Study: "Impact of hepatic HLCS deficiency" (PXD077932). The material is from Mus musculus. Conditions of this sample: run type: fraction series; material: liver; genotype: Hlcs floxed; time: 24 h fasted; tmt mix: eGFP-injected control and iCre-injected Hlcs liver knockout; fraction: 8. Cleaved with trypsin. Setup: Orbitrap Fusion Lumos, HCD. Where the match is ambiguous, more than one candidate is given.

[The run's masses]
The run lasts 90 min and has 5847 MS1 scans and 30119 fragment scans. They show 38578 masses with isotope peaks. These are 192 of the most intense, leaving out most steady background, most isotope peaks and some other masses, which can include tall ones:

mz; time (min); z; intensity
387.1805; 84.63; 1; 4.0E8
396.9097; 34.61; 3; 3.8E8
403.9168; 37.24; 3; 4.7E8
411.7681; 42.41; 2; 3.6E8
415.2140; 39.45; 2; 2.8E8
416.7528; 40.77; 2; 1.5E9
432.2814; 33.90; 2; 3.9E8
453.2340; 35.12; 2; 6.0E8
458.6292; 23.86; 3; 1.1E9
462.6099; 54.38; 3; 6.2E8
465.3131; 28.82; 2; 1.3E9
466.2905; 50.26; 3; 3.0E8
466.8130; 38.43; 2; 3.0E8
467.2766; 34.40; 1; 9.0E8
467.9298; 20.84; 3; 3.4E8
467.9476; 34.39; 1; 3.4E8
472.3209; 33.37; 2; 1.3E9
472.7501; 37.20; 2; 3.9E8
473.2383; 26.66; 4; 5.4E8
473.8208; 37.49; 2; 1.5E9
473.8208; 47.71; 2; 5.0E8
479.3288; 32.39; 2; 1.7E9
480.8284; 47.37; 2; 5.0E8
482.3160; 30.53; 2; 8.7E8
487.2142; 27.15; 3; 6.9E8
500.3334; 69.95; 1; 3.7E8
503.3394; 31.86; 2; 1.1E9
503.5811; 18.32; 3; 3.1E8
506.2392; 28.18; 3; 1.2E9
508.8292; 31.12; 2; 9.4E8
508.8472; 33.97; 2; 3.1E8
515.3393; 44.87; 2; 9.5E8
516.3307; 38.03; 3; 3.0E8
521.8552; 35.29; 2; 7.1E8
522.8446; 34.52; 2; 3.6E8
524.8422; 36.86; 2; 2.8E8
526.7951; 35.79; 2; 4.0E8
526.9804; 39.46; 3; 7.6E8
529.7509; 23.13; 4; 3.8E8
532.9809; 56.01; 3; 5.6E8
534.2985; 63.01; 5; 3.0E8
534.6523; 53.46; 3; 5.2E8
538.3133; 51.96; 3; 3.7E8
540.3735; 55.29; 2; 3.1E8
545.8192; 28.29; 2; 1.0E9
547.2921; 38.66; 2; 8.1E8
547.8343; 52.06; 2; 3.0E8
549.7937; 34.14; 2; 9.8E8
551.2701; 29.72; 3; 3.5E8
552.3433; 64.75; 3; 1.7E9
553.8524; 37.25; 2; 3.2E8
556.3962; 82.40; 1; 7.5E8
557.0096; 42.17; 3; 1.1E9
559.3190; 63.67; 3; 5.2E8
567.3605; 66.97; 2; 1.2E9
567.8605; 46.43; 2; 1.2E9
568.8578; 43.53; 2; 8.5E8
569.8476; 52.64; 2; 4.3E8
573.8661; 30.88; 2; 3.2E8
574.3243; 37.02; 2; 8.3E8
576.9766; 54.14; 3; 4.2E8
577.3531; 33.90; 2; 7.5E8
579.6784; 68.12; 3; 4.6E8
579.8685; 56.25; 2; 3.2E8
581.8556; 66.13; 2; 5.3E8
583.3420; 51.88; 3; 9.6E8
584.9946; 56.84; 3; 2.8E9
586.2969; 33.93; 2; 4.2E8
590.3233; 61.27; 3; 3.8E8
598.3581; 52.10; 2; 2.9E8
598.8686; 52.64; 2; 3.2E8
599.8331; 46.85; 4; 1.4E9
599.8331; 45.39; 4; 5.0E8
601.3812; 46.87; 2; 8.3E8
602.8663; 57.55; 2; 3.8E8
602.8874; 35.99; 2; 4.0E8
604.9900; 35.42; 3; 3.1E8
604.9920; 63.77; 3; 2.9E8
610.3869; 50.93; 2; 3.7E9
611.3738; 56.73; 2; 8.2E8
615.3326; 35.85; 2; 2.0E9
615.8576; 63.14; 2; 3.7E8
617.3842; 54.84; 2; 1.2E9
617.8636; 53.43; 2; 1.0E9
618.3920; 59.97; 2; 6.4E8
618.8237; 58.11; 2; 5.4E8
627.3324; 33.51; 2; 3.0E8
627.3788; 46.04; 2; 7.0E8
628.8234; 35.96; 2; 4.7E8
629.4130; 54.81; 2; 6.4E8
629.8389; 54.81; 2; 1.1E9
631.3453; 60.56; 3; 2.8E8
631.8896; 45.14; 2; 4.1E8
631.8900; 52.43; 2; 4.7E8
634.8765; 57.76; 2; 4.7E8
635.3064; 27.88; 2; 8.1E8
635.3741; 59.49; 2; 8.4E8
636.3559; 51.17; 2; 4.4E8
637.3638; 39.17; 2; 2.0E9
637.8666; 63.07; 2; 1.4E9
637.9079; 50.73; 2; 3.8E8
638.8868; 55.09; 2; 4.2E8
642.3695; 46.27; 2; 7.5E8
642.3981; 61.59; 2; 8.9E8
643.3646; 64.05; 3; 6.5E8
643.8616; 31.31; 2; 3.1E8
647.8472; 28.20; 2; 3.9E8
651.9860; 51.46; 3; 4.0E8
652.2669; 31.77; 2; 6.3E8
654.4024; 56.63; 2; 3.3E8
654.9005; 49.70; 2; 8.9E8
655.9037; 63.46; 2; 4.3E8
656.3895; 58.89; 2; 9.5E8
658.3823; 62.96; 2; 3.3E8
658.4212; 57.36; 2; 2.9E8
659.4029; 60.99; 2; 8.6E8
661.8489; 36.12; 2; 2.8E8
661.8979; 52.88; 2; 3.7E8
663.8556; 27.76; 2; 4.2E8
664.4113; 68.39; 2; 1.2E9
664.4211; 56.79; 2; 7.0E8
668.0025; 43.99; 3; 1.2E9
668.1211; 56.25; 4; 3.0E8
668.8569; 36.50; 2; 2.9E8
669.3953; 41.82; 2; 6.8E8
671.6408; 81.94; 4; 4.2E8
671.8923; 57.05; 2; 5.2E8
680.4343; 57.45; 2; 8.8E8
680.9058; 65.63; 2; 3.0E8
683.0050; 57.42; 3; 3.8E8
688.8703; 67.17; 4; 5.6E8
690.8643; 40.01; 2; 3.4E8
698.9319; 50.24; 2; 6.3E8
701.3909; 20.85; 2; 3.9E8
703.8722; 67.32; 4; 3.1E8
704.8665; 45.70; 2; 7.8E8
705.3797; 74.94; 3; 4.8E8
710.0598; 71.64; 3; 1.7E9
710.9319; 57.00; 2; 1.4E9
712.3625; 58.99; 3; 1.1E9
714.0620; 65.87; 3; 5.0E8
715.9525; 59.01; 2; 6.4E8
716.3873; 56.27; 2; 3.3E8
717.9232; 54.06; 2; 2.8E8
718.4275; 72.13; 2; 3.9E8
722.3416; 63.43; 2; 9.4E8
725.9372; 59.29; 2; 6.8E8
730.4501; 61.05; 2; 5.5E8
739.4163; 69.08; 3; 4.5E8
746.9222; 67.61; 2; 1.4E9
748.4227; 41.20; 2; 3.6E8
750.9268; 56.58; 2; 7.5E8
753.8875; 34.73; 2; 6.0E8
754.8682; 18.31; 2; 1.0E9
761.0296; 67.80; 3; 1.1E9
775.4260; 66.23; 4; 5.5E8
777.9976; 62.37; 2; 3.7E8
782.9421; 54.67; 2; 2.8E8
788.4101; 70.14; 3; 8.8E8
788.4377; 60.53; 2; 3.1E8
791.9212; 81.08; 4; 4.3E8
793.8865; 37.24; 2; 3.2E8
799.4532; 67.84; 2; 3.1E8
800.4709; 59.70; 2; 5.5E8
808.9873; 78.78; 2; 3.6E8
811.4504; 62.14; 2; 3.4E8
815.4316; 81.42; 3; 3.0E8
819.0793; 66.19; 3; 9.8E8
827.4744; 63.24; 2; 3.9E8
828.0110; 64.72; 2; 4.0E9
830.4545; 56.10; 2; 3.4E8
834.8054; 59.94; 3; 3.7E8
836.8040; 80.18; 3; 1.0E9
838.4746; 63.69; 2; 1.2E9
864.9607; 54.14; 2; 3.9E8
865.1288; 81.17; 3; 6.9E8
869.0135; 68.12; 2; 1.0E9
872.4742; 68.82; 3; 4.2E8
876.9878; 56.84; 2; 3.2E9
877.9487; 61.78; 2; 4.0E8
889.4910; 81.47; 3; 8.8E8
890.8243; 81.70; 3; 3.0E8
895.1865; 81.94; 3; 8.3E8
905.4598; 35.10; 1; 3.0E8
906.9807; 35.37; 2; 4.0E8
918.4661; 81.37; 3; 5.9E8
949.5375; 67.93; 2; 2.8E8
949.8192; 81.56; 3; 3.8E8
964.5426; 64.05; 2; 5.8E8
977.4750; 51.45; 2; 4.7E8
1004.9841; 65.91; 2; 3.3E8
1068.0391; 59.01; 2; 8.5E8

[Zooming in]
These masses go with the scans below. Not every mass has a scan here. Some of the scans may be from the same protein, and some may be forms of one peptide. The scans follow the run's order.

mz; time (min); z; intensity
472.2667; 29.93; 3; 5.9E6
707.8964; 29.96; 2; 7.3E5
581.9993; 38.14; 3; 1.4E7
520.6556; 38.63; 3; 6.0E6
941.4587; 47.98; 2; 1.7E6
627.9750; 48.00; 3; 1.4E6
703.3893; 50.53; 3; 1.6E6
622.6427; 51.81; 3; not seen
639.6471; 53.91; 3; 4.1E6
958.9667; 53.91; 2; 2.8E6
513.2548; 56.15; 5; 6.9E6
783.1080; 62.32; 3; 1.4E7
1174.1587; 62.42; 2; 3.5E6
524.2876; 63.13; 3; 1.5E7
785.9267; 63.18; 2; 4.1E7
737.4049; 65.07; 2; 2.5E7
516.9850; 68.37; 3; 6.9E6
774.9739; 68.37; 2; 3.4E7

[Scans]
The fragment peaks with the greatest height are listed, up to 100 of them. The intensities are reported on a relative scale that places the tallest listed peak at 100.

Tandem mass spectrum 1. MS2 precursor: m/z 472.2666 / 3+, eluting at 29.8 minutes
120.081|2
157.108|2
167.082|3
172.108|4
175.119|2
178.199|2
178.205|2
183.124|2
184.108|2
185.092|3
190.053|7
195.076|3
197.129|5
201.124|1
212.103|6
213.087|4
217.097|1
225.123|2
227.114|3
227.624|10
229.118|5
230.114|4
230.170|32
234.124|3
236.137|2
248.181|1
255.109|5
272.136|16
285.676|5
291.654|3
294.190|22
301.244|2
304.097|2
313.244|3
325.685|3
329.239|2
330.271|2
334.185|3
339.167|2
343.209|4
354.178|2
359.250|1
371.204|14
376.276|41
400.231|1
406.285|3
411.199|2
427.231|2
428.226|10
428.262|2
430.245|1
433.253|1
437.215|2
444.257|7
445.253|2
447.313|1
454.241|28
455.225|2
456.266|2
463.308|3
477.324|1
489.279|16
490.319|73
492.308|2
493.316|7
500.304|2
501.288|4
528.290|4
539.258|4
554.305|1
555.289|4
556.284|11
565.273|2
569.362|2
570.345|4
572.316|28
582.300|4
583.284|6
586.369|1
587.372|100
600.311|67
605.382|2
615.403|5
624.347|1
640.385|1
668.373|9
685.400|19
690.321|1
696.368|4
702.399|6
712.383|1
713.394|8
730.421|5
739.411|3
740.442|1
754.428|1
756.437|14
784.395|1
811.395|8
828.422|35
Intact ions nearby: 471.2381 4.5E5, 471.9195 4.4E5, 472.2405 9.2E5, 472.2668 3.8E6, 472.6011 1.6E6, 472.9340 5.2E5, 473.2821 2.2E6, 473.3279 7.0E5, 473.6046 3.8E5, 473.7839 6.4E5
Matched peaks: internal PN-CO (184.108) | internal DP-CO (185.092) | internal VT (201.124) | internal PN (212.103) | internal DP (213.087) | b4-H2O(2+) (227.624) | internal LD (229.118) | internal TQ (230.114) | cleaved tag (230.170) | b2-NH3 (255.109) | b2 (272.136) | y3-NH3(2+) (285.676) | b5-H2O(2+) (291.654) | y3(2+) (294.190) | a3 (343.209) | b3-NH3 (354.178) | y1-NH3 (359.250) | b3 (371.204) | y1 (376.276) | b4-H2O (454.241) | b4-NH3 (455.225) | y2 (490.319) | y3-H2O (569.362) | y3-NH3 (570.345) | a5 (572.316) | b5-H2O (582.300) | b5-NH3 (583.284) | y3 (587.372) | b5 (600.311) | a6 (685.400) | b6-NH3 (696.368) | y4 (702.399) | b6 (713.394) | b7-NH3 (811.395) | b7 (828.422)
What it could be:
1. RDVTQLDPNK[TMT6plex]: near certain, 99%
From: FAS-associated factor 1 (Faf1, P54731)

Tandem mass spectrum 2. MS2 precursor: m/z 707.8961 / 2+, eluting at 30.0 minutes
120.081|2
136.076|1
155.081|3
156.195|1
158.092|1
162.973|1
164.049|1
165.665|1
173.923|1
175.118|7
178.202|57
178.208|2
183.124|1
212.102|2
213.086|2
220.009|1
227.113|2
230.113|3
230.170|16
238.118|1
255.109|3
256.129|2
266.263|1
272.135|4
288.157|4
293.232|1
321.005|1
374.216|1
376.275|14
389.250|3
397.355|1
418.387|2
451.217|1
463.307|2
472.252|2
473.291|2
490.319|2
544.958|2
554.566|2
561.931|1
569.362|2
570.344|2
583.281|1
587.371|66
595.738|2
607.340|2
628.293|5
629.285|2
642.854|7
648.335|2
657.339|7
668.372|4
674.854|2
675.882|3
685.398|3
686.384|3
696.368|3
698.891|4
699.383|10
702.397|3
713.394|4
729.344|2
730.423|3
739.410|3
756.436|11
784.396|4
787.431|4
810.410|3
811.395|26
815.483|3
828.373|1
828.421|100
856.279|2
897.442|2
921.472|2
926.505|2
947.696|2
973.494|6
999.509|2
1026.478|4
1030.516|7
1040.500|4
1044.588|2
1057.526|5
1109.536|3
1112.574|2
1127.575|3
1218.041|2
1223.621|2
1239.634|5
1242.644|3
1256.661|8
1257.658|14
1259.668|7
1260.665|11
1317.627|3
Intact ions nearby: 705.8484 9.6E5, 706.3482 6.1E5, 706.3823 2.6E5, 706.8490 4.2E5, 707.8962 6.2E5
Same neutral mass as scan 1, at another charge and at about the same time. The peaks in common include scan 1's b2, b6, b7, y1, y2, y3 and y4.
Matched peaks: internal PN (212.102) | internal DP (213.086) | internal TQ (230.113) | cleaved tag (230.170) | b2-NH3 (255.109) | b2 (272.135) | y1 (376.275) | b4 (472.252) | y2-NH3 (473.291) | y2 (490.319) | y3-H2O (569.362) | y3-NH3 (570.344) | b5-NH3 (583.281) | y3 (587.371) | a6 (685.398) | b6-NH3 (696.368) | precursor-H2O(2+) (698.891) | precursor-NH3(2+) (699.383) | y4 (702.397) | b6 (713.394) | b7-H2O (810.410) | b7-NH3 (811.395) | y5 (815.483) | b7 (828.421) | y7 (1044.588)
What it could be:
1. RDVTQLDPNK[TMT6plex]: near certain, 99%
From: FAS-associated factor 1 (Faf1, P54731)

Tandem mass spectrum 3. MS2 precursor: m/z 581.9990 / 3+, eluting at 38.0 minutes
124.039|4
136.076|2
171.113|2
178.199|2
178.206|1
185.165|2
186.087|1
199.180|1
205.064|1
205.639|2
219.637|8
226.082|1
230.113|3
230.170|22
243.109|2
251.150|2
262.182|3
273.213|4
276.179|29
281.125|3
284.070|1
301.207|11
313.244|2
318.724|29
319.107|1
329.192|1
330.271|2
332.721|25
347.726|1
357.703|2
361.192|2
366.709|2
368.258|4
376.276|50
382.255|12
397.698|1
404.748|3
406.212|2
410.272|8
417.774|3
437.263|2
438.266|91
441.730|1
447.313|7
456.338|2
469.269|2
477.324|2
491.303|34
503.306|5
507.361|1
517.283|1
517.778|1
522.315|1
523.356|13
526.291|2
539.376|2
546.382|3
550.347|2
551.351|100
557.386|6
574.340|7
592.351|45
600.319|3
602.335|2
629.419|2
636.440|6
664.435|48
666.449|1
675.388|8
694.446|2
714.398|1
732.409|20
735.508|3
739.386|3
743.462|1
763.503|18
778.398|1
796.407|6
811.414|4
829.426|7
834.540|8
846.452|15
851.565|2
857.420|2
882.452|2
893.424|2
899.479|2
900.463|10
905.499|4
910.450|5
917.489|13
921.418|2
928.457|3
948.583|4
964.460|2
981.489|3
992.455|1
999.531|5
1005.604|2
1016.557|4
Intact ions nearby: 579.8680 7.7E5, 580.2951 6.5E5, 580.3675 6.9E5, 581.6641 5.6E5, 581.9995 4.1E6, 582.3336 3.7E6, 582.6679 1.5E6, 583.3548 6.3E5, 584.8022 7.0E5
Matched peaks: internal VA (171.113) | internal AN (186.087) | internal GM[Oxidation] (205.064) | b2(2+) (219.637) | cleaved tag (230.170) | internal ANG (243.109) | internal HL (251.150) | a1 (273.213) | b3(2+) (276.179) | b1 (301.207) | internal NGM[Oxidation] (319.107) | b4(2+) (332.721) | y4-H2O(2+) (361.192) | y1 (376.276) | b5(2+) (382.255) | a2 (410.272) | b6(2+) (417.774) | b2 (438.266) | y2 (491.303) | b8(2+) (503.306) | a3 (523.356) | b3 (551.351) | y3-H2O (574.340) | y3 (592.351) | a4 (636.440) | b4 (664.435) | y4-CH4SO (675.388) | y5-CH4SO (732.409) | a5 (735.508) | y4 (739.386) | b5 (763.503) | y5-H2O (778.398) | y5 (796.407) | b6 (834.540) | y6-CH4SO (846.452) | y6-NH3 (893.424) | y6 (910.450) | y7-CH4SO (917.489) | b7 (948.583) | y7-NH3 (964.460) | y7 (981.489) | b8 (1005.604) | y8-CH4SO (1016.557)
What it could be:
1. [TMT6plex]-AHLIVANGM[Oxidation]TDK[TMT6plex]: near certain, 99%
From: Very long chain fatty acid elongase 2 (Elovl2, Q9JLJ4)

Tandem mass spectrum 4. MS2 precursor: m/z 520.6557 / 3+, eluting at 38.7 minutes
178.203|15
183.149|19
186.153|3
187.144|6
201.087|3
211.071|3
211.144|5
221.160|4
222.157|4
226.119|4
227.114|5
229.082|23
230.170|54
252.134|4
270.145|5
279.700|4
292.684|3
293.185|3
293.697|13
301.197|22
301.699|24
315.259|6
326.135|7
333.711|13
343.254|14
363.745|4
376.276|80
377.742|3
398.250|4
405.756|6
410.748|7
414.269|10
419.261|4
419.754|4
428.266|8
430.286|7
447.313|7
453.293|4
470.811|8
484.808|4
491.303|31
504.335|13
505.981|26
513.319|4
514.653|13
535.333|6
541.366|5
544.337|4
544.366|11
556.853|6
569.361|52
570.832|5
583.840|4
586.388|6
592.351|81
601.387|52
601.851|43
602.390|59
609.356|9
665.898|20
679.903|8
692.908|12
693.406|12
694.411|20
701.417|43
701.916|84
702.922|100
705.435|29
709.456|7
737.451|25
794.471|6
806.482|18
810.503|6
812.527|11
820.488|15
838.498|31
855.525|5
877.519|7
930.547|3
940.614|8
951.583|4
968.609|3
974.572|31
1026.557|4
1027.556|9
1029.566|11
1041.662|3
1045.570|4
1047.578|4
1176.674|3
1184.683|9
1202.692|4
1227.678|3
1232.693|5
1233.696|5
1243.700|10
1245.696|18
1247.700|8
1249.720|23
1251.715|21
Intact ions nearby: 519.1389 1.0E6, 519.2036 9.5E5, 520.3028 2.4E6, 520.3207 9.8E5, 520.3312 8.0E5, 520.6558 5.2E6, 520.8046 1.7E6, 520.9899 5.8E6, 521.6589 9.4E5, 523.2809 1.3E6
Matched peaks: cleaved tag (230.170) | internal PAT-H2O (252.134) | internal PAT (270.145) | b3(2+) (293.697) | a1 (315.259) | b4-NH3(2+) (333.711) | b1 (343.254) | y1 (376.276) | b5(2+) (377.742) | b6-H2O(2+) (419.261) | b6-NH3(2+) (419.754) | b6(2+) (428.266) | b2 (430.286) | b7(2+) (484.808) | y2 (491.303) | precursor-H2O(3+) (514.653) | b8(2+) (535.333) | b3-NH3 (569.361) | b9-H2O(2+) (583.840) | b3 (586.388) | y3 (592.351) | y9(2+) (609.356) | y4 (705.435) | b5-NH3 (737.451) | y5 (806.482) | b6-NH3 (838.498) | b6 (855.525) | y6 (877.519) | a7 (940.614) | b7-NH3 (951.583) | b7 (968.609) | y7 (974.572) | b9 (1184.683)
What it could be:
1. [TMT6plex]-LSRPATITDK[TMT6plex]: near certain, 99%
From: Plasminogen (Plg, P20918)

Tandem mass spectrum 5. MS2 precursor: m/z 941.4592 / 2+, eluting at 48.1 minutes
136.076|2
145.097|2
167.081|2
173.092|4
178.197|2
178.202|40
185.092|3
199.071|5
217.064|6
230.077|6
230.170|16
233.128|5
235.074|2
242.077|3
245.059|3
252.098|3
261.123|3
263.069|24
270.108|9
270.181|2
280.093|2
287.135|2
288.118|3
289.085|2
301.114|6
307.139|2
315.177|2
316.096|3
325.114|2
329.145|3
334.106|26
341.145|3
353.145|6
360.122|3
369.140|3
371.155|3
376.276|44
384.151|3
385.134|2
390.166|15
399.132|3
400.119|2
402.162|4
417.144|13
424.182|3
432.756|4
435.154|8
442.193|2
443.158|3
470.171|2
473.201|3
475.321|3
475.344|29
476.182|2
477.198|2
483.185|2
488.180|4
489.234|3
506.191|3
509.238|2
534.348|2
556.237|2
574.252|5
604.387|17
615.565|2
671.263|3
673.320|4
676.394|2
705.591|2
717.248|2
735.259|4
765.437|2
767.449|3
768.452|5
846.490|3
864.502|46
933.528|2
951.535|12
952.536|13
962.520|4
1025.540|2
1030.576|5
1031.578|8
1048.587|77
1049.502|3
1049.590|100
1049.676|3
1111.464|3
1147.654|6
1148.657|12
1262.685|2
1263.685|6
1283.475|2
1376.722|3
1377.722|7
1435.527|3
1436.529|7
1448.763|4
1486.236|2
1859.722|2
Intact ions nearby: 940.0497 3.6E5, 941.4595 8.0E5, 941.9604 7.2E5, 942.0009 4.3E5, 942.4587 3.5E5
Matched peaks: immonium Y (136.076) | internal AT-CO (145.097) | internal PS-H2O (167.081) | internal AT (173.092) | internal PS (185.092) | b2-CH4SO (199.071) | internal ND (230.077) | cleaved tag (230.170) | internal PY-CO (233.128) | a2 (235.074) | b2-H2O (245.059) | internal PY (261.123) | b2 (263.069) | b3-CH4SO (270.108) | internal TAN (287.135) | internal DAT (288.118) | internal AND (301.114) | b3-H2O (316.096) | internal NDV (329.145) | b3 (334.106) | b4-CH4SO (371.155) | y1 (376.276) | internal PYE (390.166) | internal TAND (402.162) | b4-H2O (417.144) | b4 (435.154) | b5-CH4SO (442.193) | y2 (475.344) | internal SPYE (477.198) | b5-H2O (488.180) | internal PYEV (489.234) | b5 (506.191) | b6-CH4SO (556.237) | internal PSPYE (574.252) | y3 (604.387) | b7-CH4SO (671.263) | internal PSPYEV (673.320) | b7-H2O (717.248) | b7 (735.259) | y4 (767.449) | y5-H2O (846.490) | y5 (864.502) | y6-H2O (933.528) | y6 (951.535) | y6 13C (952.536) | y7-H2O (1030.576) | y7 (1048.587) | y7 13C (1049.590) | y8 (1147.654) | y9 (1262.685) | y10 (1376.722)
What it could be:
1. M[Oxidation]DATANDVPSPYEVK[TMT6plex]: near certain, 99%
From: Protein disulfide-isomerase A3 (Pdia3, P27773)

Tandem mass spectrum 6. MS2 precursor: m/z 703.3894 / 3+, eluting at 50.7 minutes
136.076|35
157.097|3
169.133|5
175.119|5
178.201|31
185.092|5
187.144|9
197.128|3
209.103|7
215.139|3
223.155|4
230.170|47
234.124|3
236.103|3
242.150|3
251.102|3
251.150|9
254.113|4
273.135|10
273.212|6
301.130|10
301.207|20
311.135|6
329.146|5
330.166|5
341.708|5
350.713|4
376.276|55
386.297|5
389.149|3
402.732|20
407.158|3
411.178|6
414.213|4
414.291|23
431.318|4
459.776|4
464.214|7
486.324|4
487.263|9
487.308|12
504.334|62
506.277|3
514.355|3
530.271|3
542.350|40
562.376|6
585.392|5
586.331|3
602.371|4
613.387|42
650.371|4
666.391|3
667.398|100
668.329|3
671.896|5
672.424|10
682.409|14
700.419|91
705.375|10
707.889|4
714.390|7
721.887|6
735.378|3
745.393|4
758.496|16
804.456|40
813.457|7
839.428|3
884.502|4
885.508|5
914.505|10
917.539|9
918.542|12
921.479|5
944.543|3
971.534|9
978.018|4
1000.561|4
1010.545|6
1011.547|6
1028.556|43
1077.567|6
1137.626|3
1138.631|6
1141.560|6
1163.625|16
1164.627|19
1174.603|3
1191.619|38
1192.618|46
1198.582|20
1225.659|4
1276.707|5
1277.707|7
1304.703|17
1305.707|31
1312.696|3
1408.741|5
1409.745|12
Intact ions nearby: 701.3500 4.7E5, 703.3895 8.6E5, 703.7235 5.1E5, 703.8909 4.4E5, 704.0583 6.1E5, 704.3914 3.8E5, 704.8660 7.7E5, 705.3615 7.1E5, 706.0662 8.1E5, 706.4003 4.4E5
Matched peaks: immonium Y (136.076) | internal SP-CO (157.097) | internal SP (185.092) | internal LH-CO (223.155) | cleaved tag (230.170) | internal LQ (242.150) | internal LH (251.150) | internal HY-CO (273.135) | a1 (273.212) | internal HY (301.130) | b1 (301.207) | internal PSSG (329.146) | y1 (376.276) | a2 (386.297) | y4(2+) (402.732) | internal YLH (414.213) | b2 (414.291) | y2-H2O (486.324) | y2-NH3 (487.308) | y2 (504.334) | a3 (514.355) | b3 (542.350) | a4 (585.392) | b4 (613.387) | y3-NH3 (650.371) | y3 (667.398) | a5 (672.424) | b5-H2O (682.409) | b5 (700.419) | y4 (804.456) | y13-NH3(2+) (839.428) | b7 (884.502) | y5 (917.539) | b8 (971.534) | a9 (1000.561) | b9-H2O (1010.545) | b9-H2O 13C (1011.547) | b9 (1028.556) | y7 (1137.626) | a10 (1163.625) | a10 13C (1164.627) | b10-NH3 (1174.603) | b10 (1191.619) | b10 13C (1192.618) | a11 (1276.707) | a11 13C (1277.707) | b11 (1304.703) | y10 (1408.741)
What it could be:
1. [TMT6plex]-ALQASPSSGYLHYQK[TMT6plex]: near certain, 99%
From: Antiviral innate immune response effector IFIT1 (Ifit1, Q64282)

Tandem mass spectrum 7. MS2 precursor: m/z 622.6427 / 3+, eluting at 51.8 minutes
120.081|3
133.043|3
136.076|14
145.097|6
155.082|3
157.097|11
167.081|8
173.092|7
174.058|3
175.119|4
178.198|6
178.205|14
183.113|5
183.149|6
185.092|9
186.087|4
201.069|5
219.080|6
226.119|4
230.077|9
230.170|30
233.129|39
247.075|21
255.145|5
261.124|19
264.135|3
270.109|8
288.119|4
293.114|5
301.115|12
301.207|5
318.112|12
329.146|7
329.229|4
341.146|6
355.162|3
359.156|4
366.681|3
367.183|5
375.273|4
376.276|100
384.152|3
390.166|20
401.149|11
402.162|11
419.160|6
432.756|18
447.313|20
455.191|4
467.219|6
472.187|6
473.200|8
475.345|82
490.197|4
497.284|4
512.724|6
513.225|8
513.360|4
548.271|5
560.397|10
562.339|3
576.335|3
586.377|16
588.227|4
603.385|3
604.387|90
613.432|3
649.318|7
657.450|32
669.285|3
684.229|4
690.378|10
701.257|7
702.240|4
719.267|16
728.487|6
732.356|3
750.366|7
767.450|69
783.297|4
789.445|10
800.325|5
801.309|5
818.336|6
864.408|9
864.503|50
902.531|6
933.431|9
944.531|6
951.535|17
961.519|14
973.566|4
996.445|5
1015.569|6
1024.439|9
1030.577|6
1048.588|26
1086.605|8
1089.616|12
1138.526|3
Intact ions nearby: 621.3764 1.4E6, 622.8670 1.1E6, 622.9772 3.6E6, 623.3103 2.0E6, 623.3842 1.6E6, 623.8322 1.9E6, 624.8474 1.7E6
Compared with scan 5, the neutral mass is about 16.00 Da lighter. Shared peaks include that scan's y1, y2, y3, y4, y5, y6 and y7. Shifted by that mass: scan 5's b2 to 247.075, b3 to 318.112, b4 to 419.160, b5 to 490.197, b7 to 719.267.
Matched peaks: immonium Y (136.076) | internal AT-CO (145.097) | internal AT-H2O (155.082) | internal PS-CO (157.097) | internal PS-H2O (167.081) | internal AT (173.092) | internal PS (185.092) | internal AN (186.087) | a2 (219.080) | internal ND (230.077) | cleaved tag (230.170) | internal PY-CO (233.129) | b2 (247.075) | internal PY (261.124) | internal DAT-H2O (270.109) | internal DAT (288.119) | internal YE (293.114) | internal AND (301.115) | b3 (318.112) | internal NDV (329.146) | internal DATA (359.156) | y1 (376.276) | internal PYE (390.166) | b4-H2O (401.149) | internal TAND (402.162) | b4 (419.160) | y5(2+) (432.756) | b5-H2O (472.187) | y2 (475.345) | b5 (490.197) | y3-H2O (586.377) | y3 (604.387) | b7-H2O (701.257) | b7-NH3 (702.240) | b7 (719.267) | y4 (767.450) | b8-H2O (800.325) | b8-NH3 (801.309) | b8 (818.336) | y5 (864.503) | y6 (951.535) | y7-H2O (1030.577) | y7 (1048.588)
What it could be:
1. MDATANDVPSPYEVK[TMT6plex]: near certain, 99%
From: Protein disulfide-isomerase A3 (Pdia3, P27773)

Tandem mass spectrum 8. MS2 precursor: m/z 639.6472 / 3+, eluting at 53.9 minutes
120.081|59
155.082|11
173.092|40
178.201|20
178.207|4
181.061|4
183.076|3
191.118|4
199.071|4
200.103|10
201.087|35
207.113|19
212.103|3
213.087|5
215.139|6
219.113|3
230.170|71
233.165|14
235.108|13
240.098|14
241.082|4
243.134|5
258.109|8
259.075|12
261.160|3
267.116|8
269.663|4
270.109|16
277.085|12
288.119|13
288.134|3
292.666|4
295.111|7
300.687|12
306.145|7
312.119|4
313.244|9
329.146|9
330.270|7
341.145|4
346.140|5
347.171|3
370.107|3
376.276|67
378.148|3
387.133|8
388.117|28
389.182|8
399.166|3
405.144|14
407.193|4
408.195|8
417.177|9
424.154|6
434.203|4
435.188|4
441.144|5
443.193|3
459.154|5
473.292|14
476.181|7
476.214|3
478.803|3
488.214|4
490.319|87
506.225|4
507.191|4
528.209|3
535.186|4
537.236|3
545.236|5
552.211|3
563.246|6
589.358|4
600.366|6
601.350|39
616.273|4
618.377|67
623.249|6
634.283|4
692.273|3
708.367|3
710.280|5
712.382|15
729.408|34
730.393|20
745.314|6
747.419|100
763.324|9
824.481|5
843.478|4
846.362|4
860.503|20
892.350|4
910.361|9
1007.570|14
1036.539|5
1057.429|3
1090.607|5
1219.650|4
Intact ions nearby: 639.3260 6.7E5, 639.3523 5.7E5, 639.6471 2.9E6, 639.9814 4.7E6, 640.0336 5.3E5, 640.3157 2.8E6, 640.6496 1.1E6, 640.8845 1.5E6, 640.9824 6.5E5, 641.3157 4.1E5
Matched peaks: immonium F (120.081) | a2 (173.092) | b2-H2O (183.076) | internal FA-CO (191.118) | internal AQ (200.103) | b2 (201.087) | internal SF-CO (207.113) | internal IE-CO (215.139) | internal FA (219.113) | cleaved tag (230.170) | internal FI-CO (233.165) | internal SF (235.108) | internal QE-H2O (240.098) | internal IE (243.134) | internal QE (258.109) | internal EM[Oxidation]-H2O (259.075) | internal FI (261.160) | internal M[Oxidation]F-CO (267.116) | b3-H2O (270.109) | internal EM[Oxidation] (277.085) | b3 (288.119) | internal SFA-H2O (288.134) | internal M[Oxidation]F (295.111) | internal SFA (306.145) | internal AQE (329.146) | internal FAQ (347.171) | y1 (376.276) | internal QEM[Oxidation]-H2O (387.133) | internal QEM[Oxidation] (405.144) | a4 (407.193) | internal M[Oxidation]FI (408.195) | b4-H2O (417.177) | internal EM[Oxidation]F (424.154) | internal SFAQ (434.203) | b4 (435.188) | y2-NH3 (473.292) | internal AQEM[Oxidation] (476.181) | internal FAQE (476.214) | b5-H2O (488.214) | y2 (490.319) | b5 (506.225) | internal EM[Oxidation]FI (537.236) | internal QEM[Oxidation]F (552.211) | y3-H2O (600.366) | y3-NH3 (601.350) | b6-H2O (616.273) | y3 (618.377) | b6 (634.283) | y4-H2O (729.408) | y4-NH3 (730.393) | b7-H2O (745.314) | y4 (747.419) | b7 (763.324) | y5-NH3 (843.478) | b8-CH4SO (846.362) | y5 (860.503) | b8-H2O (892.350) | b8 (910.361) | y6 (1007.570) | b9 (1057.429) | y7-CH4SO (1090.607) | y8-CH4SO (1219.650)
What it could be:
1. AESFAQEM[Oxidation]FIEQNK[TMT6plex]: near certain, 99%
From: Shootin-1 (Shtn1, Q8K2Q9)

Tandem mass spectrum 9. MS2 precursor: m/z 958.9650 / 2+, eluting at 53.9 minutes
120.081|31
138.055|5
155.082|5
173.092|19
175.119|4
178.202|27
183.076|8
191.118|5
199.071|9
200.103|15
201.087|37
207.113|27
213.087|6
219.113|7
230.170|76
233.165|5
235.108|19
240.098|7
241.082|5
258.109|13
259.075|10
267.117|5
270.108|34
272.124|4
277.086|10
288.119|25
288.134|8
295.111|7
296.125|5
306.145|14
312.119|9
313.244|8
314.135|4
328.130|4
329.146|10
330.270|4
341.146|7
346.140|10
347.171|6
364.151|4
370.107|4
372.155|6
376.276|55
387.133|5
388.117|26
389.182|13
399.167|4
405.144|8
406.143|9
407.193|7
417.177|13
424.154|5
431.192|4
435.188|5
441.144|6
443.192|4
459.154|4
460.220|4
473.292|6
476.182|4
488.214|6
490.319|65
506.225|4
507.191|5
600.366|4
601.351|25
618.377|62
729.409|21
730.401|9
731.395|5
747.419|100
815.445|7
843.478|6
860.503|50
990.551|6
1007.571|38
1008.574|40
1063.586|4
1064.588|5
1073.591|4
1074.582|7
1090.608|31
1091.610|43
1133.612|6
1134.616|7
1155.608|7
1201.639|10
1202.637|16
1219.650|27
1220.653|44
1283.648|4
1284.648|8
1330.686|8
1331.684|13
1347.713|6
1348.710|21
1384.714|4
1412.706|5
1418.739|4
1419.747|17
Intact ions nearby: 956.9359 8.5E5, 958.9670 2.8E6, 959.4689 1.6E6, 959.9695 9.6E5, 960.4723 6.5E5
Same neutral mass as scan 8, at another charge and at about the same time. Recurring here: that scan's b4, b5, y1, y2, y3, y4, y5 and y6.
Matched peaks: immonium F (120.081) | a2 (173.092) | b2-H2O (183.076) | internal FA-CO (191.118) | internal AQ (200.103) | b2 (201.087) | internal SF-CO (207.113) | internal FA (219.113) | cleaved tag (230.170) | internal SF (235.108) | internal QE-H2O (240.098) | internal QE (258.109) | internal EM[Oxidation]-H2O (259.075) | internal M[Oxidation]F-CO (267.117) | b3-H2O (270.108) | internal EM[Oxidation] (277.086) | b3 (288.119) | internal SFA-H2O (288.134) | internal M[Oxidation]F (295.111) | internal SFA (306.145) | internal AQE (329.146) | internal ESF-H2O (346.140) | internal FAQ (347.171) | internal ESF (364.151) | y1 (376.276) | internal QEM[Oxidation]-H2O (387.133) | internal QEM[Oxidation] (405.144) | internal EM[Oxidation]F-H2O (406.143) | a4 (407.193) | b4-H2O (417.177) | internal EM[Oxidation]F (424.154) | b4 (435.188) | y2-NH3 (473.292) | internal AQEM[Oxidation] (476.182) | b5-H2O (488.214) | y2 (490.319) | b5 (506.225) | y3-H2O (600.366) | y3-NH3 (601.351) | y3 (618.377) | y4-H2O (729.409) | y4 (747.419) | y5-NH3 (843.478) | y5 (860.503) | y6-NH3 (990.551) | y6 (1007.571) | y6 13C (1008.574) | y7-CH4SO (1090.608) | y8-CH4SO (1219.650) | y8 (1283.648) | y9-CH4SO (1347.713) | y10-CH4SO (1418.739)
What it could be:
1. AESFAQEM[Oxidation]FIEQNK[TMT6plex]: near certain, 99%
From: Shootin-1 (Shtn1, Q8K2Q9)

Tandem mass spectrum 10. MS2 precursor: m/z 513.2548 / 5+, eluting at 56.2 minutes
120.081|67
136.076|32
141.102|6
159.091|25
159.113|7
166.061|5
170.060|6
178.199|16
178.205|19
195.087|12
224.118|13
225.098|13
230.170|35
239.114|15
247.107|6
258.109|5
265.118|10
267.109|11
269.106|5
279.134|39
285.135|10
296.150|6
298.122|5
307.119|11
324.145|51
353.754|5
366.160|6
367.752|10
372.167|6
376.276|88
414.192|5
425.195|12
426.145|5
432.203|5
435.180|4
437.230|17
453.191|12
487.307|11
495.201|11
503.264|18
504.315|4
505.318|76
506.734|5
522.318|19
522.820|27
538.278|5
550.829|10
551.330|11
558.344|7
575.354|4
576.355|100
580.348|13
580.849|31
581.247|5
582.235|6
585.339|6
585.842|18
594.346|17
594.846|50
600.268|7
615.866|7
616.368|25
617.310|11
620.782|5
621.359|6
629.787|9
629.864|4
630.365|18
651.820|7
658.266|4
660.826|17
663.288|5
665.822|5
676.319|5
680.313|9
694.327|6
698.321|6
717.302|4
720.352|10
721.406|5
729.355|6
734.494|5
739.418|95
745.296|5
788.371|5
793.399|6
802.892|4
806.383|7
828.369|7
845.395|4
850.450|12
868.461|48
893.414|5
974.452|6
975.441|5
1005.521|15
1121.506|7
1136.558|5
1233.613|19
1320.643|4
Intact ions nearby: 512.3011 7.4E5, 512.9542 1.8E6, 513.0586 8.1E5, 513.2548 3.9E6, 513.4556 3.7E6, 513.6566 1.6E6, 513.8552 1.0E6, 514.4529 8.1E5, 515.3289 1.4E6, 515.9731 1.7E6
Matched peaks: immonium F (120.081) | immonium Y (136.076) | immonium W (159.091) | internal HS (225.098) | cleaved tag (230.170) | internal HT (239.114) | internal HE (267.109) | internal MH (269.106) | internal FH (285.135) | internal WH-CO (296.150) | internal WH (324.145) | internal PMH (366.160) | internal FHS (372.167) | y1 (376.276) | internal WHT (425.195) | internal FFH (432.203) | b3 (437.230) | internal HSPM (453.191) | y2-H2O (487.307) | internal PMHE (495.201) | y6(2+) (503.264) | y2 (505.318) | b4 (538.278) | y3-H2O (558.344) | y3 (576.355) | y8(2+) (617.310) | y9-H2O(2+) (651.820) | internal PMHEY (658.266) | y9(2+) (660.826) | b6-H2O (694.327) | y10-H2O(2+) (720.352) | y4-H2O (721.406) | y10(2+) (729.355) | y4 (739.418) | b7-H2O (793.399) | y11(2+) (802.892) | y5-H2O (850.450) | y5 (868.461) | y6 (1005.521) | y7 (1136.558) | y8 (1233.613) | y9 (1320.643)
What it could be:
1. LWHTSSVFFHSPMHEYAEK[TMT6plex]: near certain, 99%
From: Alanine--glyoxylate aminotransferase 2, mitochondrial (Agxt2, Q3UEG6)

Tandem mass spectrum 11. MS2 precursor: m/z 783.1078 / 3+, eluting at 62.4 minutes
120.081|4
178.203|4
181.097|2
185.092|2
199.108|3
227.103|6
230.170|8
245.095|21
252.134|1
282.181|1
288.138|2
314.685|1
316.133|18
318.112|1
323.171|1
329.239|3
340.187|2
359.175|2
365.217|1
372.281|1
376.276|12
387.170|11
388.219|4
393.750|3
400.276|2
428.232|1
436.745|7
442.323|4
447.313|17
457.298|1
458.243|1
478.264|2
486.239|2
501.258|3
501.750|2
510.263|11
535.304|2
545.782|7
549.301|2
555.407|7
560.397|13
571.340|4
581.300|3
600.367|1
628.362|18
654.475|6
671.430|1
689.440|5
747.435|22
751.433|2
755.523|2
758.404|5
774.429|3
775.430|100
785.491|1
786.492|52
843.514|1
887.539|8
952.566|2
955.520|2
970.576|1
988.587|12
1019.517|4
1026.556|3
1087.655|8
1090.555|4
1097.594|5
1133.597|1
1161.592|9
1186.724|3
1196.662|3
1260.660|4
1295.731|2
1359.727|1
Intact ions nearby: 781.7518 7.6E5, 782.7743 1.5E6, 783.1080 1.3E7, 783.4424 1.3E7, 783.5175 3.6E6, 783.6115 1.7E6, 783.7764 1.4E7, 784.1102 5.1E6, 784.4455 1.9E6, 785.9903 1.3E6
Matched peaks: immonium F (120.081) | internal TP-H2O (181.097) | internal TP (199.108) | internal PE (227.103) | cleaved tag (230.170) | internal PM[Oxidation] (245.095) | internal PM[Oxidation]A (316.133) | internal PEI (340.187) | a2 (372.281) | y1 (376.276) | internal PM[Oxidation]AA (387.170) | y5(2+) (393.750) | b2 (400.276) | y2 (447.313) | b3 (457.298) | internal PM[Oxidation]AAV (486.239) | y3 (560.397) | b4 (571.340) | a5 (600.367) | b5 (628.362) | y4-H2O (671.430) | y4 (689.440) | a6 (747.435) | b6-NH3 (758.404) | b6 (775.430) | y5 (786.492) | y6 (887.539) | b8-CH4SO (955.520) | y7-H2O (970.576) | y7 (988.587) | b8 (1019.517) | b9-CH4SO (1026.556) | y8 (1087.655) | b9 (1090.555) | b10-CH4SO (1097.594) | a10 (1133.597) | b10 (1161.592) | y9 (1186.724) | b11-CH4SO (1196.662) | b11 (1260.660) | b12-CH4SO (1295.731) | b12 (1359.727)
What it could be:
1. [TMT6plex]-GIGNGFPM[Oxidation]AAVVTTPEIAK[TMT6plex]: near certain, 99%
From: Alanine--glyoxylate aminotransferase 2, mitochondrial (Agxt2, Q3UEG6)

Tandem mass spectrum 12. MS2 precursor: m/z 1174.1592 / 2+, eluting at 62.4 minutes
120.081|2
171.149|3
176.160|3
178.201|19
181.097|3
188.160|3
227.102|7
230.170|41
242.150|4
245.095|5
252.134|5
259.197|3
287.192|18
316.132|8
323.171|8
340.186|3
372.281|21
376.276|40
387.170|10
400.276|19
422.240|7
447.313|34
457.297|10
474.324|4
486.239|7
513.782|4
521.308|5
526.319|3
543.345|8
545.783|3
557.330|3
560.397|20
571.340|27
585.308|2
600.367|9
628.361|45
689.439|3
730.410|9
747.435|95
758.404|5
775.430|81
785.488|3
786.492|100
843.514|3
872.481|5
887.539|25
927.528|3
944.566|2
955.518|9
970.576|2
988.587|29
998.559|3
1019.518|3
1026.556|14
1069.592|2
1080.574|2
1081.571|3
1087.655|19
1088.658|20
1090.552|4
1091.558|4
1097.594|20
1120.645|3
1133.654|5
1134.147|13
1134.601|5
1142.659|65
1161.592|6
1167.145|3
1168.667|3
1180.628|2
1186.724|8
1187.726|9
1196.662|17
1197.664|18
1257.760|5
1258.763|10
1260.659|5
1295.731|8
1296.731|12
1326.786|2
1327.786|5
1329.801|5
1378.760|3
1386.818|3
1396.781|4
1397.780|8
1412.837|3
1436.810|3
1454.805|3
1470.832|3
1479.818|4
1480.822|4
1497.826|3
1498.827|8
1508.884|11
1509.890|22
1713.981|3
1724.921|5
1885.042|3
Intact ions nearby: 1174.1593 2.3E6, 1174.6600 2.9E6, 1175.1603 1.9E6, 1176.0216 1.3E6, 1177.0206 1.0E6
Same neutral mass as scan 11, in a different charge state and at about the same time. The peaks in common include scan 11's y2, y3, y4, y5, y6, y7, y8 and y9.
Matched peaks: immonium F (120.081) | internal PE (227.102) | cleaved tag (230.170) | internal AAV (242.150) | internal PM[Oxidation] (245.095) | a1 (259.197) | b1 (287.192) | internal PM[Oxidation]A (316.132) | internal PEI (340.186) | a2 (372.281) | y1 (376.276) | internal PM[Oxidation]AA (387.170) | b2 (400.276) | y2 (447.313) | b3 (457.297) | internal PM[Oxidation]AAV (486.239) | a4 (543.345) | y3 (560.397) | b4 (571.340) | internal PM[Oxidation]AAVV (585.308) | a5 (600.367) | b5 (628.361) | y4 (689.439) | a6 (747.435) | b6-NH3 (758.404) | b6 (775.430) | y5 (786.492) | b7 (872.481) | y6 (887.539) | b8-CH4SO (955.518) | y7-H2O (970.576) | y7 (988.587) | b8 (1019.518) | b9-CH4SO (1026.556) | y8 (1087.655) | y8 13C (1088.658) | b9 (1090.552) | b9 13C (1091.558) | b10-CH4SO (1097.594) | b10 (1161.592) | y9 (1186.724) | y9 13C (1187.726) | b11-CH4SO (1196.662) | b11-CH4SO 13C (1197.664) | y10 (1257.760) | b11 (1260.659) | b12-CH4SO (1295.731) | b12-CH4SO 13C (1296.731) | b13-CH4SO (1396.781) | b14-CH4SO (1497.826) | y13-CH4SO (1508.884)
What it could be:
1. [TMT6plex]-GIGNGFPM[Oxidation]AAVVTTPEIAK[TMT6plex]: near certain, 99%
From: Alanine--glyoxylate aminotransferase 2, mitochondrial (Agxt2, Q3UEG6)

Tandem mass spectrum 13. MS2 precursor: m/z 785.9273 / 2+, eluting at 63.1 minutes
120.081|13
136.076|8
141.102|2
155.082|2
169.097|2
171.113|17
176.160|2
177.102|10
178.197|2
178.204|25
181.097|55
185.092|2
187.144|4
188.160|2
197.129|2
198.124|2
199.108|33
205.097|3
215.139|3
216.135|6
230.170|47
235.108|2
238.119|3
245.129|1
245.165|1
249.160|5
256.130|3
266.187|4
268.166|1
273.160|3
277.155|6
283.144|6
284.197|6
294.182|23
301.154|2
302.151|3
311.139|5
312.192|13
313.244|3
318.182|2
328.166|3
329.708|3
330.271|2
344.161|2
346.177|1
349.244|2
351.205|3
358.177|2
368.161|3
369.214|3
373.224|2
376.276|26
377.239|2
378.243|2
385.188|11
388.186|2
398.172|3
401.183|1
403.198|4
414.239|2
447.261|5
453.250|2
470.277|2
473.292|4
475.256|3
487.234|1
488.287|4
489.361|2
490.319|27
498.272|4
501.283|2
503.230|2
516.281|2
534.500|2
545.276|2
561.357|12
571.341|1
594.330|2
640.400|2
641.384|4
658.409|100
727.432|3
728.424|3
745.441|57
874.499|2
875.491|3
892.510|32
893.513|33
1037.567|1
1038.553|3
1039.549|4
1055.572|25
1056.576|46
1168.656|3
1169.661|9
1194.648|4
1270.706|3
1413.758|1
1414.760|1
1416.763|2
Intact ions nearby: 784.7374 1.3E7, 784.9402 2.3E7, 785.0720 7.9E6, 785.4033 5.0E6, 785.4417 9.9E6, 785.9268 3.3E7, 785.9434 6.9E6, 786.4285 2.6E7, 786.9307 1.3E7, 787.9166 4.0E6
Matched peaks: immonium F (120.081) | immonium Y (136.076) | internal PA-CO (141.102) | internal PA (169.097) | internal PT-CO (171.113) | a2 (177.102) | internal PT-H2O (181.097) | internal SP (185.092) | internal TI-CO (187.144) | internal TI-H2O (197.129) | internal PT (199.108) | b2 (205.097) | internal TI (215.139) | cleaved tag (230.170) | internal FS (235.108) | internal SPA-H2O (238.119) | internal FP (245.129) | internal IY-CO (249.160) | internal SPA (256.130) | internal IY (277.155) | internal YF-CO (283.144) | internal PTI-H2O (294.182) | b3 (302.151) | internal YF (311.139) | internal PTI (312.192) | internal FPT-H2O (328.166) | internal FPT (346.177) | y1 (376.276) | b4-H2O (385.188) | internal YFS (398.172) | b4 (403.198) | y2-NH3 (473.292) | internal PTIY (475.256) | a5 (488.287) | y2 (490.319) | b5-H2O (498.272) | b5 (516.281) | y3 (561.357) | y4-H2O (640.400) | y4-NH3 (641.384) | y4 (658.409) | y5-H2O (727.432) | y5 (745.441) | y6-H2O (874.499) | y6-NH3 (875.491) | y6 (892.510) | y6 13C (893.513) | y7-H2O (1037.567) | y7-NH3 (1038.553) | y7-NH3 13C (1039.549) | y7 (1055.572) | y8 (1168.656)
What it could be:
1. GFPTIYFSPANK[TMT6plex]: near certain, 99%
From: Protein disulfide-isomerase A3 (Pdia3, P27773)

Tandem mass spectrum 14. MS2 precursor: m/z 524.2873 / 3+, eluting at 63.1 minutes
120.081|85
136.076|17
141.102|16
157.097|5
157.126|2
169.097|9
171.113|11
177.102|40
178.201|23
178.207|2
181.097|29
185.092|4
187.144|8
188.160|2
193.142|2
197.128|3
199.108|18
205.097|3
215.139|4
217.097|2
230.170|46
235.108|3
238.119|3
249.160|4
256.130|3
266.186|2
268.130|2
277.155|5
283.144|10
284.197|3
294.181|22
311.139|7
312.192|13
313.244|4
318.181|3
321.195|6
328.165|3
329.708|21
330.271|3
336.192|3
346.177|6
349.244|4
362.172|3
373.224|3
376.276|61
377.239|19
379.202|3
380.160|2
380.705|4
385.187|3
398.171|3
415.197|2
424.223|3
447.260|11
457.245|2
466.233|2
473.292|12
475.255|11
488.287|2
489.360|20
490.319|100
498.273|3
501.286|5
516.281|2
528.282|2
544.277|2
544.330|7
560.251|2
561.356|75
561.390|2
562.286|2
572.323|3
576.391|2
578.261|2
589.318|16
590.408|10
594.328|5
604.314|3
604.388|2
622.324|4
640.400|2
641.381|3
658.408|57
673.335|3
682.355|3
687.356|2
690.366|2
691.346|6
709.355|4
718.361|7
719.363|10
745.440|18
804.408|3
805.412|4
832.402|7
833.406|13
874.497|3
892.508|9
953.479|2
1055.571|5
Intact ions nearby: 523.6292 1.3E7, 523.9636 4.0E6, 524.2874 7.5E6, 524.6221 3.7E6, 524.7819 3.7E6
Same neutral mass as scan 13, at another charge and at about the same time. Recurring here: that scan's b5, y1, y2, y3, y4, y5, y6 and y7.
Matched peaks: immonium F (120.081) | immonium Y (136.076) | internal PA-CO (141.102) | internal SP-CO (157.097) | internal PA (169.097) | internal PT-CO (171.113) | a2 (177.102) | internal PT-H2O (181.097) | internal SP (185.092) | internal TI-CO (187.144) | internal TI-H2O (197.128) | internal PT (199.108) | b2 (205.097) | internal TI (215.139) | internal FS-H2O (217.097) | cleaved tag (230.170) | internal FS (235.108) | internal SPA-H2O (238.119) | internal IY-CO (249.160) | internal SPA (256.130) | internal IY (277.155) | internal YF-CO (283.144) | internal PTI-H2O (294.181) | internal YF (311.139) | internal PTI (312.192) | y4-NH3(2+) (321.195) | internal FPT-H2O (328.165) | y4(2+) (329.708) | internal FPT (346.177) | y5(2+) (373.224) | y1 (376.276) | internal YFS-H2O (380.160) | b4-H2O (385.187) | internal YFS (398.171) | internal IYF (424.223) | y2-NH3 (473.292) | internal PTIY (475.255) | a5 (488.287) | y2 (490.319) | b5-H2O (498.273) | b5 (516.281) | y3-NH3 (544.330) | y3 (561.356) | internal PTIYF (622.324) | y4-H2O (640.400) | y4-NH3 (641.381) | y4 (658.408) | internal PTIYFS (709.355) | y5 (745.440) | y6-H2O (874.497) | y6 (892.508) | y7 (1055.571)
What it could be:
1. GFPTIYFSPANK[TMT6plex]: near certain, 99%
From: Protein disulfide-isomerase A3 (Pdia3, P27773)

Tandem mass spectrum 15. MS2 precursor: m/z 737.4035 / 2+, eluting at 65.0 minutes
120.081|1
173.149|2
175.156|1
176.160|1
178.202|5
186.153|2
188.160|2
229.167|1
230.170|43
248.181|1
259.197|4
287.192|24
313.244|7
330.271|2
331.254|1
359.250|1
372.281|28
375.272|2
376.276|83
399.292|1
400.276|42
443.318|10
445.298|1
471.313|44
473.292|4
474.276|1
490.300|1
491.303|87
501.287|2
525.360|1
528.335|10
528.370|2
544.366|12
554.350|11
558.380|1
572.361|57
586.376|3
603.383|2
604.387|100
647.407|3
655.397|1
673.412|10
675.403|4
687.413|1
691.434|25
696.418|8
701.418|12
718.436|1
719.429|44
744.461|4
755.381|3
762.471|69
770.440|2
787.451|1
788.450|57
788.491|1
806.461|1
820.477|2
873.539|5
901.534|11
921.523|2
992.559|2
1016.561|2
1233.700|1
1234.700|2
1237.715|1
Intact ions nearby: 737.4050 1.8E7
Matched peaks: immonium F (120.081) | cleaved tag (230.170) | a1 (259.197) | b1 (287.192) | y1-NH3 (359.250) | a2 (372.281) | y1 (376.276) | b2 (400.276) | a3 (443.318) | b3 (471.313) | y2-H2O (473.292) | y2-NH3 (474.276) | y2 (491.303) | a4 (544.366) | b4-H2O (554.350) | b4 (572.361) | y3-H2O (586.376) | y3 (604.387) | a5 (691.434) | b5-H2O (701.418) | b5 (719.429) | y4 (755.381)
What it could be:
1. [TMT6plex]-GLATFC[Trioxidation]LDK[TMT6plex]: very likely, 90%
From: Membrane-associated progesterone receptor component 1 (Pgrmc1, O55022) (or a close relative)

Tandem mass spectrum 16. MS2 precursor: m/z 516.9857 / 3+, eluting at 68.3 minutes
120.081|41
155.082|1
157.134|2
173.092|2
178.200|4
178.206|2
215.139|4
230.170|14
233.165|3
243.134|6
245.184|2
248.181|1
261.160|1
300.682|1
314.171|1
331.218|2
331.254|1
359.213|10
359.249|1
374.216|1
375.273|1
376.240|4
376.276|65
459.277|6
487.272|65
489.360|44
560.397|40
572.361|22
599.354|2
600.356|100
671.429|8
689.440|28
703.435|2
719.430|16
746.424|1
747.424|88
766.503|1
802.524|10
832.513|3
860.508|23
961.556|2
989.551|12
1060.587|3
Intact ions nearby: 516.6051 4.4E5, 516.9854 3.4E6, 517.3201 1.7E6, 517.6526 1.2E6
Matched peaks: immonium F (120.081) | internal LE-CO (215.139) | cleaved tag (230.170) | internal LF-CO (233.165) | internal LE (243.134) | y2(2+) (245.184) | internal LF (261.160) | internal LEA (314.171) | a1 (331.218) | b1 (359.213) | y1-NH3 (359.249) | y1 (376.276) | a2 (459.277) | b2 (487.272) | y2 (489.360) | y3 (560.397) | a3 (572.361) | b3 (600.356) | y4-H2O (671.429) | y4 (689.440) | a4 (719.430) | b4 (747.424) | y5 (802.524) | a5 (832.513) | b5 (860.508) | a6 (961.556) | b6 (989.551) | b7 (1060.587)
What it could be:
1. [TMT6plex]-EQLFLEALK[TMT6plex]: near certain, 99%
From: IgG receptor FcRn large subunit p51 (Fcgrt, Q61559)

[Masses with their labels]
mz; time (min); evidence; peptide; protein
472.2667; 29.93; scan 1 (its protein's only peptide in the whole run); RDVTQLDPNK[TMT6plex]; Faf1 (rests on one peptide)
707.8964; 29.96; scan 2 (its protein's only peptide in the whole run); RDVTQLDPNK[TMT6plex]; Faf1 (rests on one peptide)
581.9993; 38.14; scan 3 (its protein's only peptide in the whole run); [TMT6plex]-AHLIVANGM[Oxidation]TDK[TMT6plex]; Elovl2 (rests on one peptide)
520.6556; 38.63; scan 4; [TMT6plex]-LSRPATITDK[TMT6plex]; Plg
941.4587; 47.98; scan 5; M[Oxidation]DATANDVPSPYEVK[TMT6plex]; Pdia3
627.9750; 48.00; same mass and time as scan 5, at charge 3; M[Oxidation]DATANDVPSPYEVK[TMT6plex]; Pdia3
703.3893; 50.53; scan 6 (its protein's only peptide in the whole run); [TMT6plex]-ALQASPSSGYLHYQK[TMT6plex]; Ifit1 (rests on one peptide)
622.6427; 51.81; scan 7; MDATANDVPSPYEVK[TMT6plex]; Pdia3
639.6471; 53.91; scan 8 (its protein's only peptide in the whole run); AESFAQEM[Oxidation]FIEQNK[TMT6plex]; Shtn1 (rests on one peptide)
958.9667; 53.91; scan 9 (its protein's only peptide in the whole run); AESFAQEM[Oxidation]FIEQNK[TMT6plex]; Shtn1 (rests on one peptide)
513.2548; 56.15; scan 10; LWHTSSVFFHSPMHEYAEK[TMT6plex]; Agxt2
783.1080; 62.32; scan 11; [TMT6plex]-GIGNGFPM[Oxidation]AAVVTTPEIAK[TMT6plex]; Agxt2
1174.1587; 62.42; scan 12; [TMT6plex]-GIGNGFPM[Oxidation]AAVVTTPEIAK[TMT6plex]; Agxt2
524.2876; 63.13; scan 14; GFPTIYFSPANK[TMT6plex]; Pdia3
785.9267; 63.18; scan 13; GFPTIYFSPANK[TMT6plex]; Pdia3
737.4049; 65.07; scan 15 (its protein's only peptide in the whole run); [TMT6plex]-GLATFC[Trioxidation]LDK[TMT6plex]; Pgrmc1 (or a close relative) (rests on one peptide)
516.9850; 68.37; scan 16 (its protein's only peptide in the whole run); [TMT6plex]-EQLFLEALK[TMT6plex]; Fcgrt (rests on one peptide)
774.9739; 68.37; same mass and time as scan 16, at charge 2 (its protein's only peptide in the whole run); [TMT6plex]-EQLFLEALK[TMT6plex]; Fcgrt (rests on one peptide)

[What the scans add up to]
- Scans 5, 7, 13 and 14: 2 peptides of Protein disulfide-isomerase A3 (Pdia3, P27773). These scans cover residues 434-460 of its 505 residues.
- Scans 10, 11 and 12: 2 peptides of Alanine--glyoxylate aminotransferase 2, mitochondrial (Agxt2, Q3UEG6). These scans cover residues 133-151 and 350-368 of its 513 residues.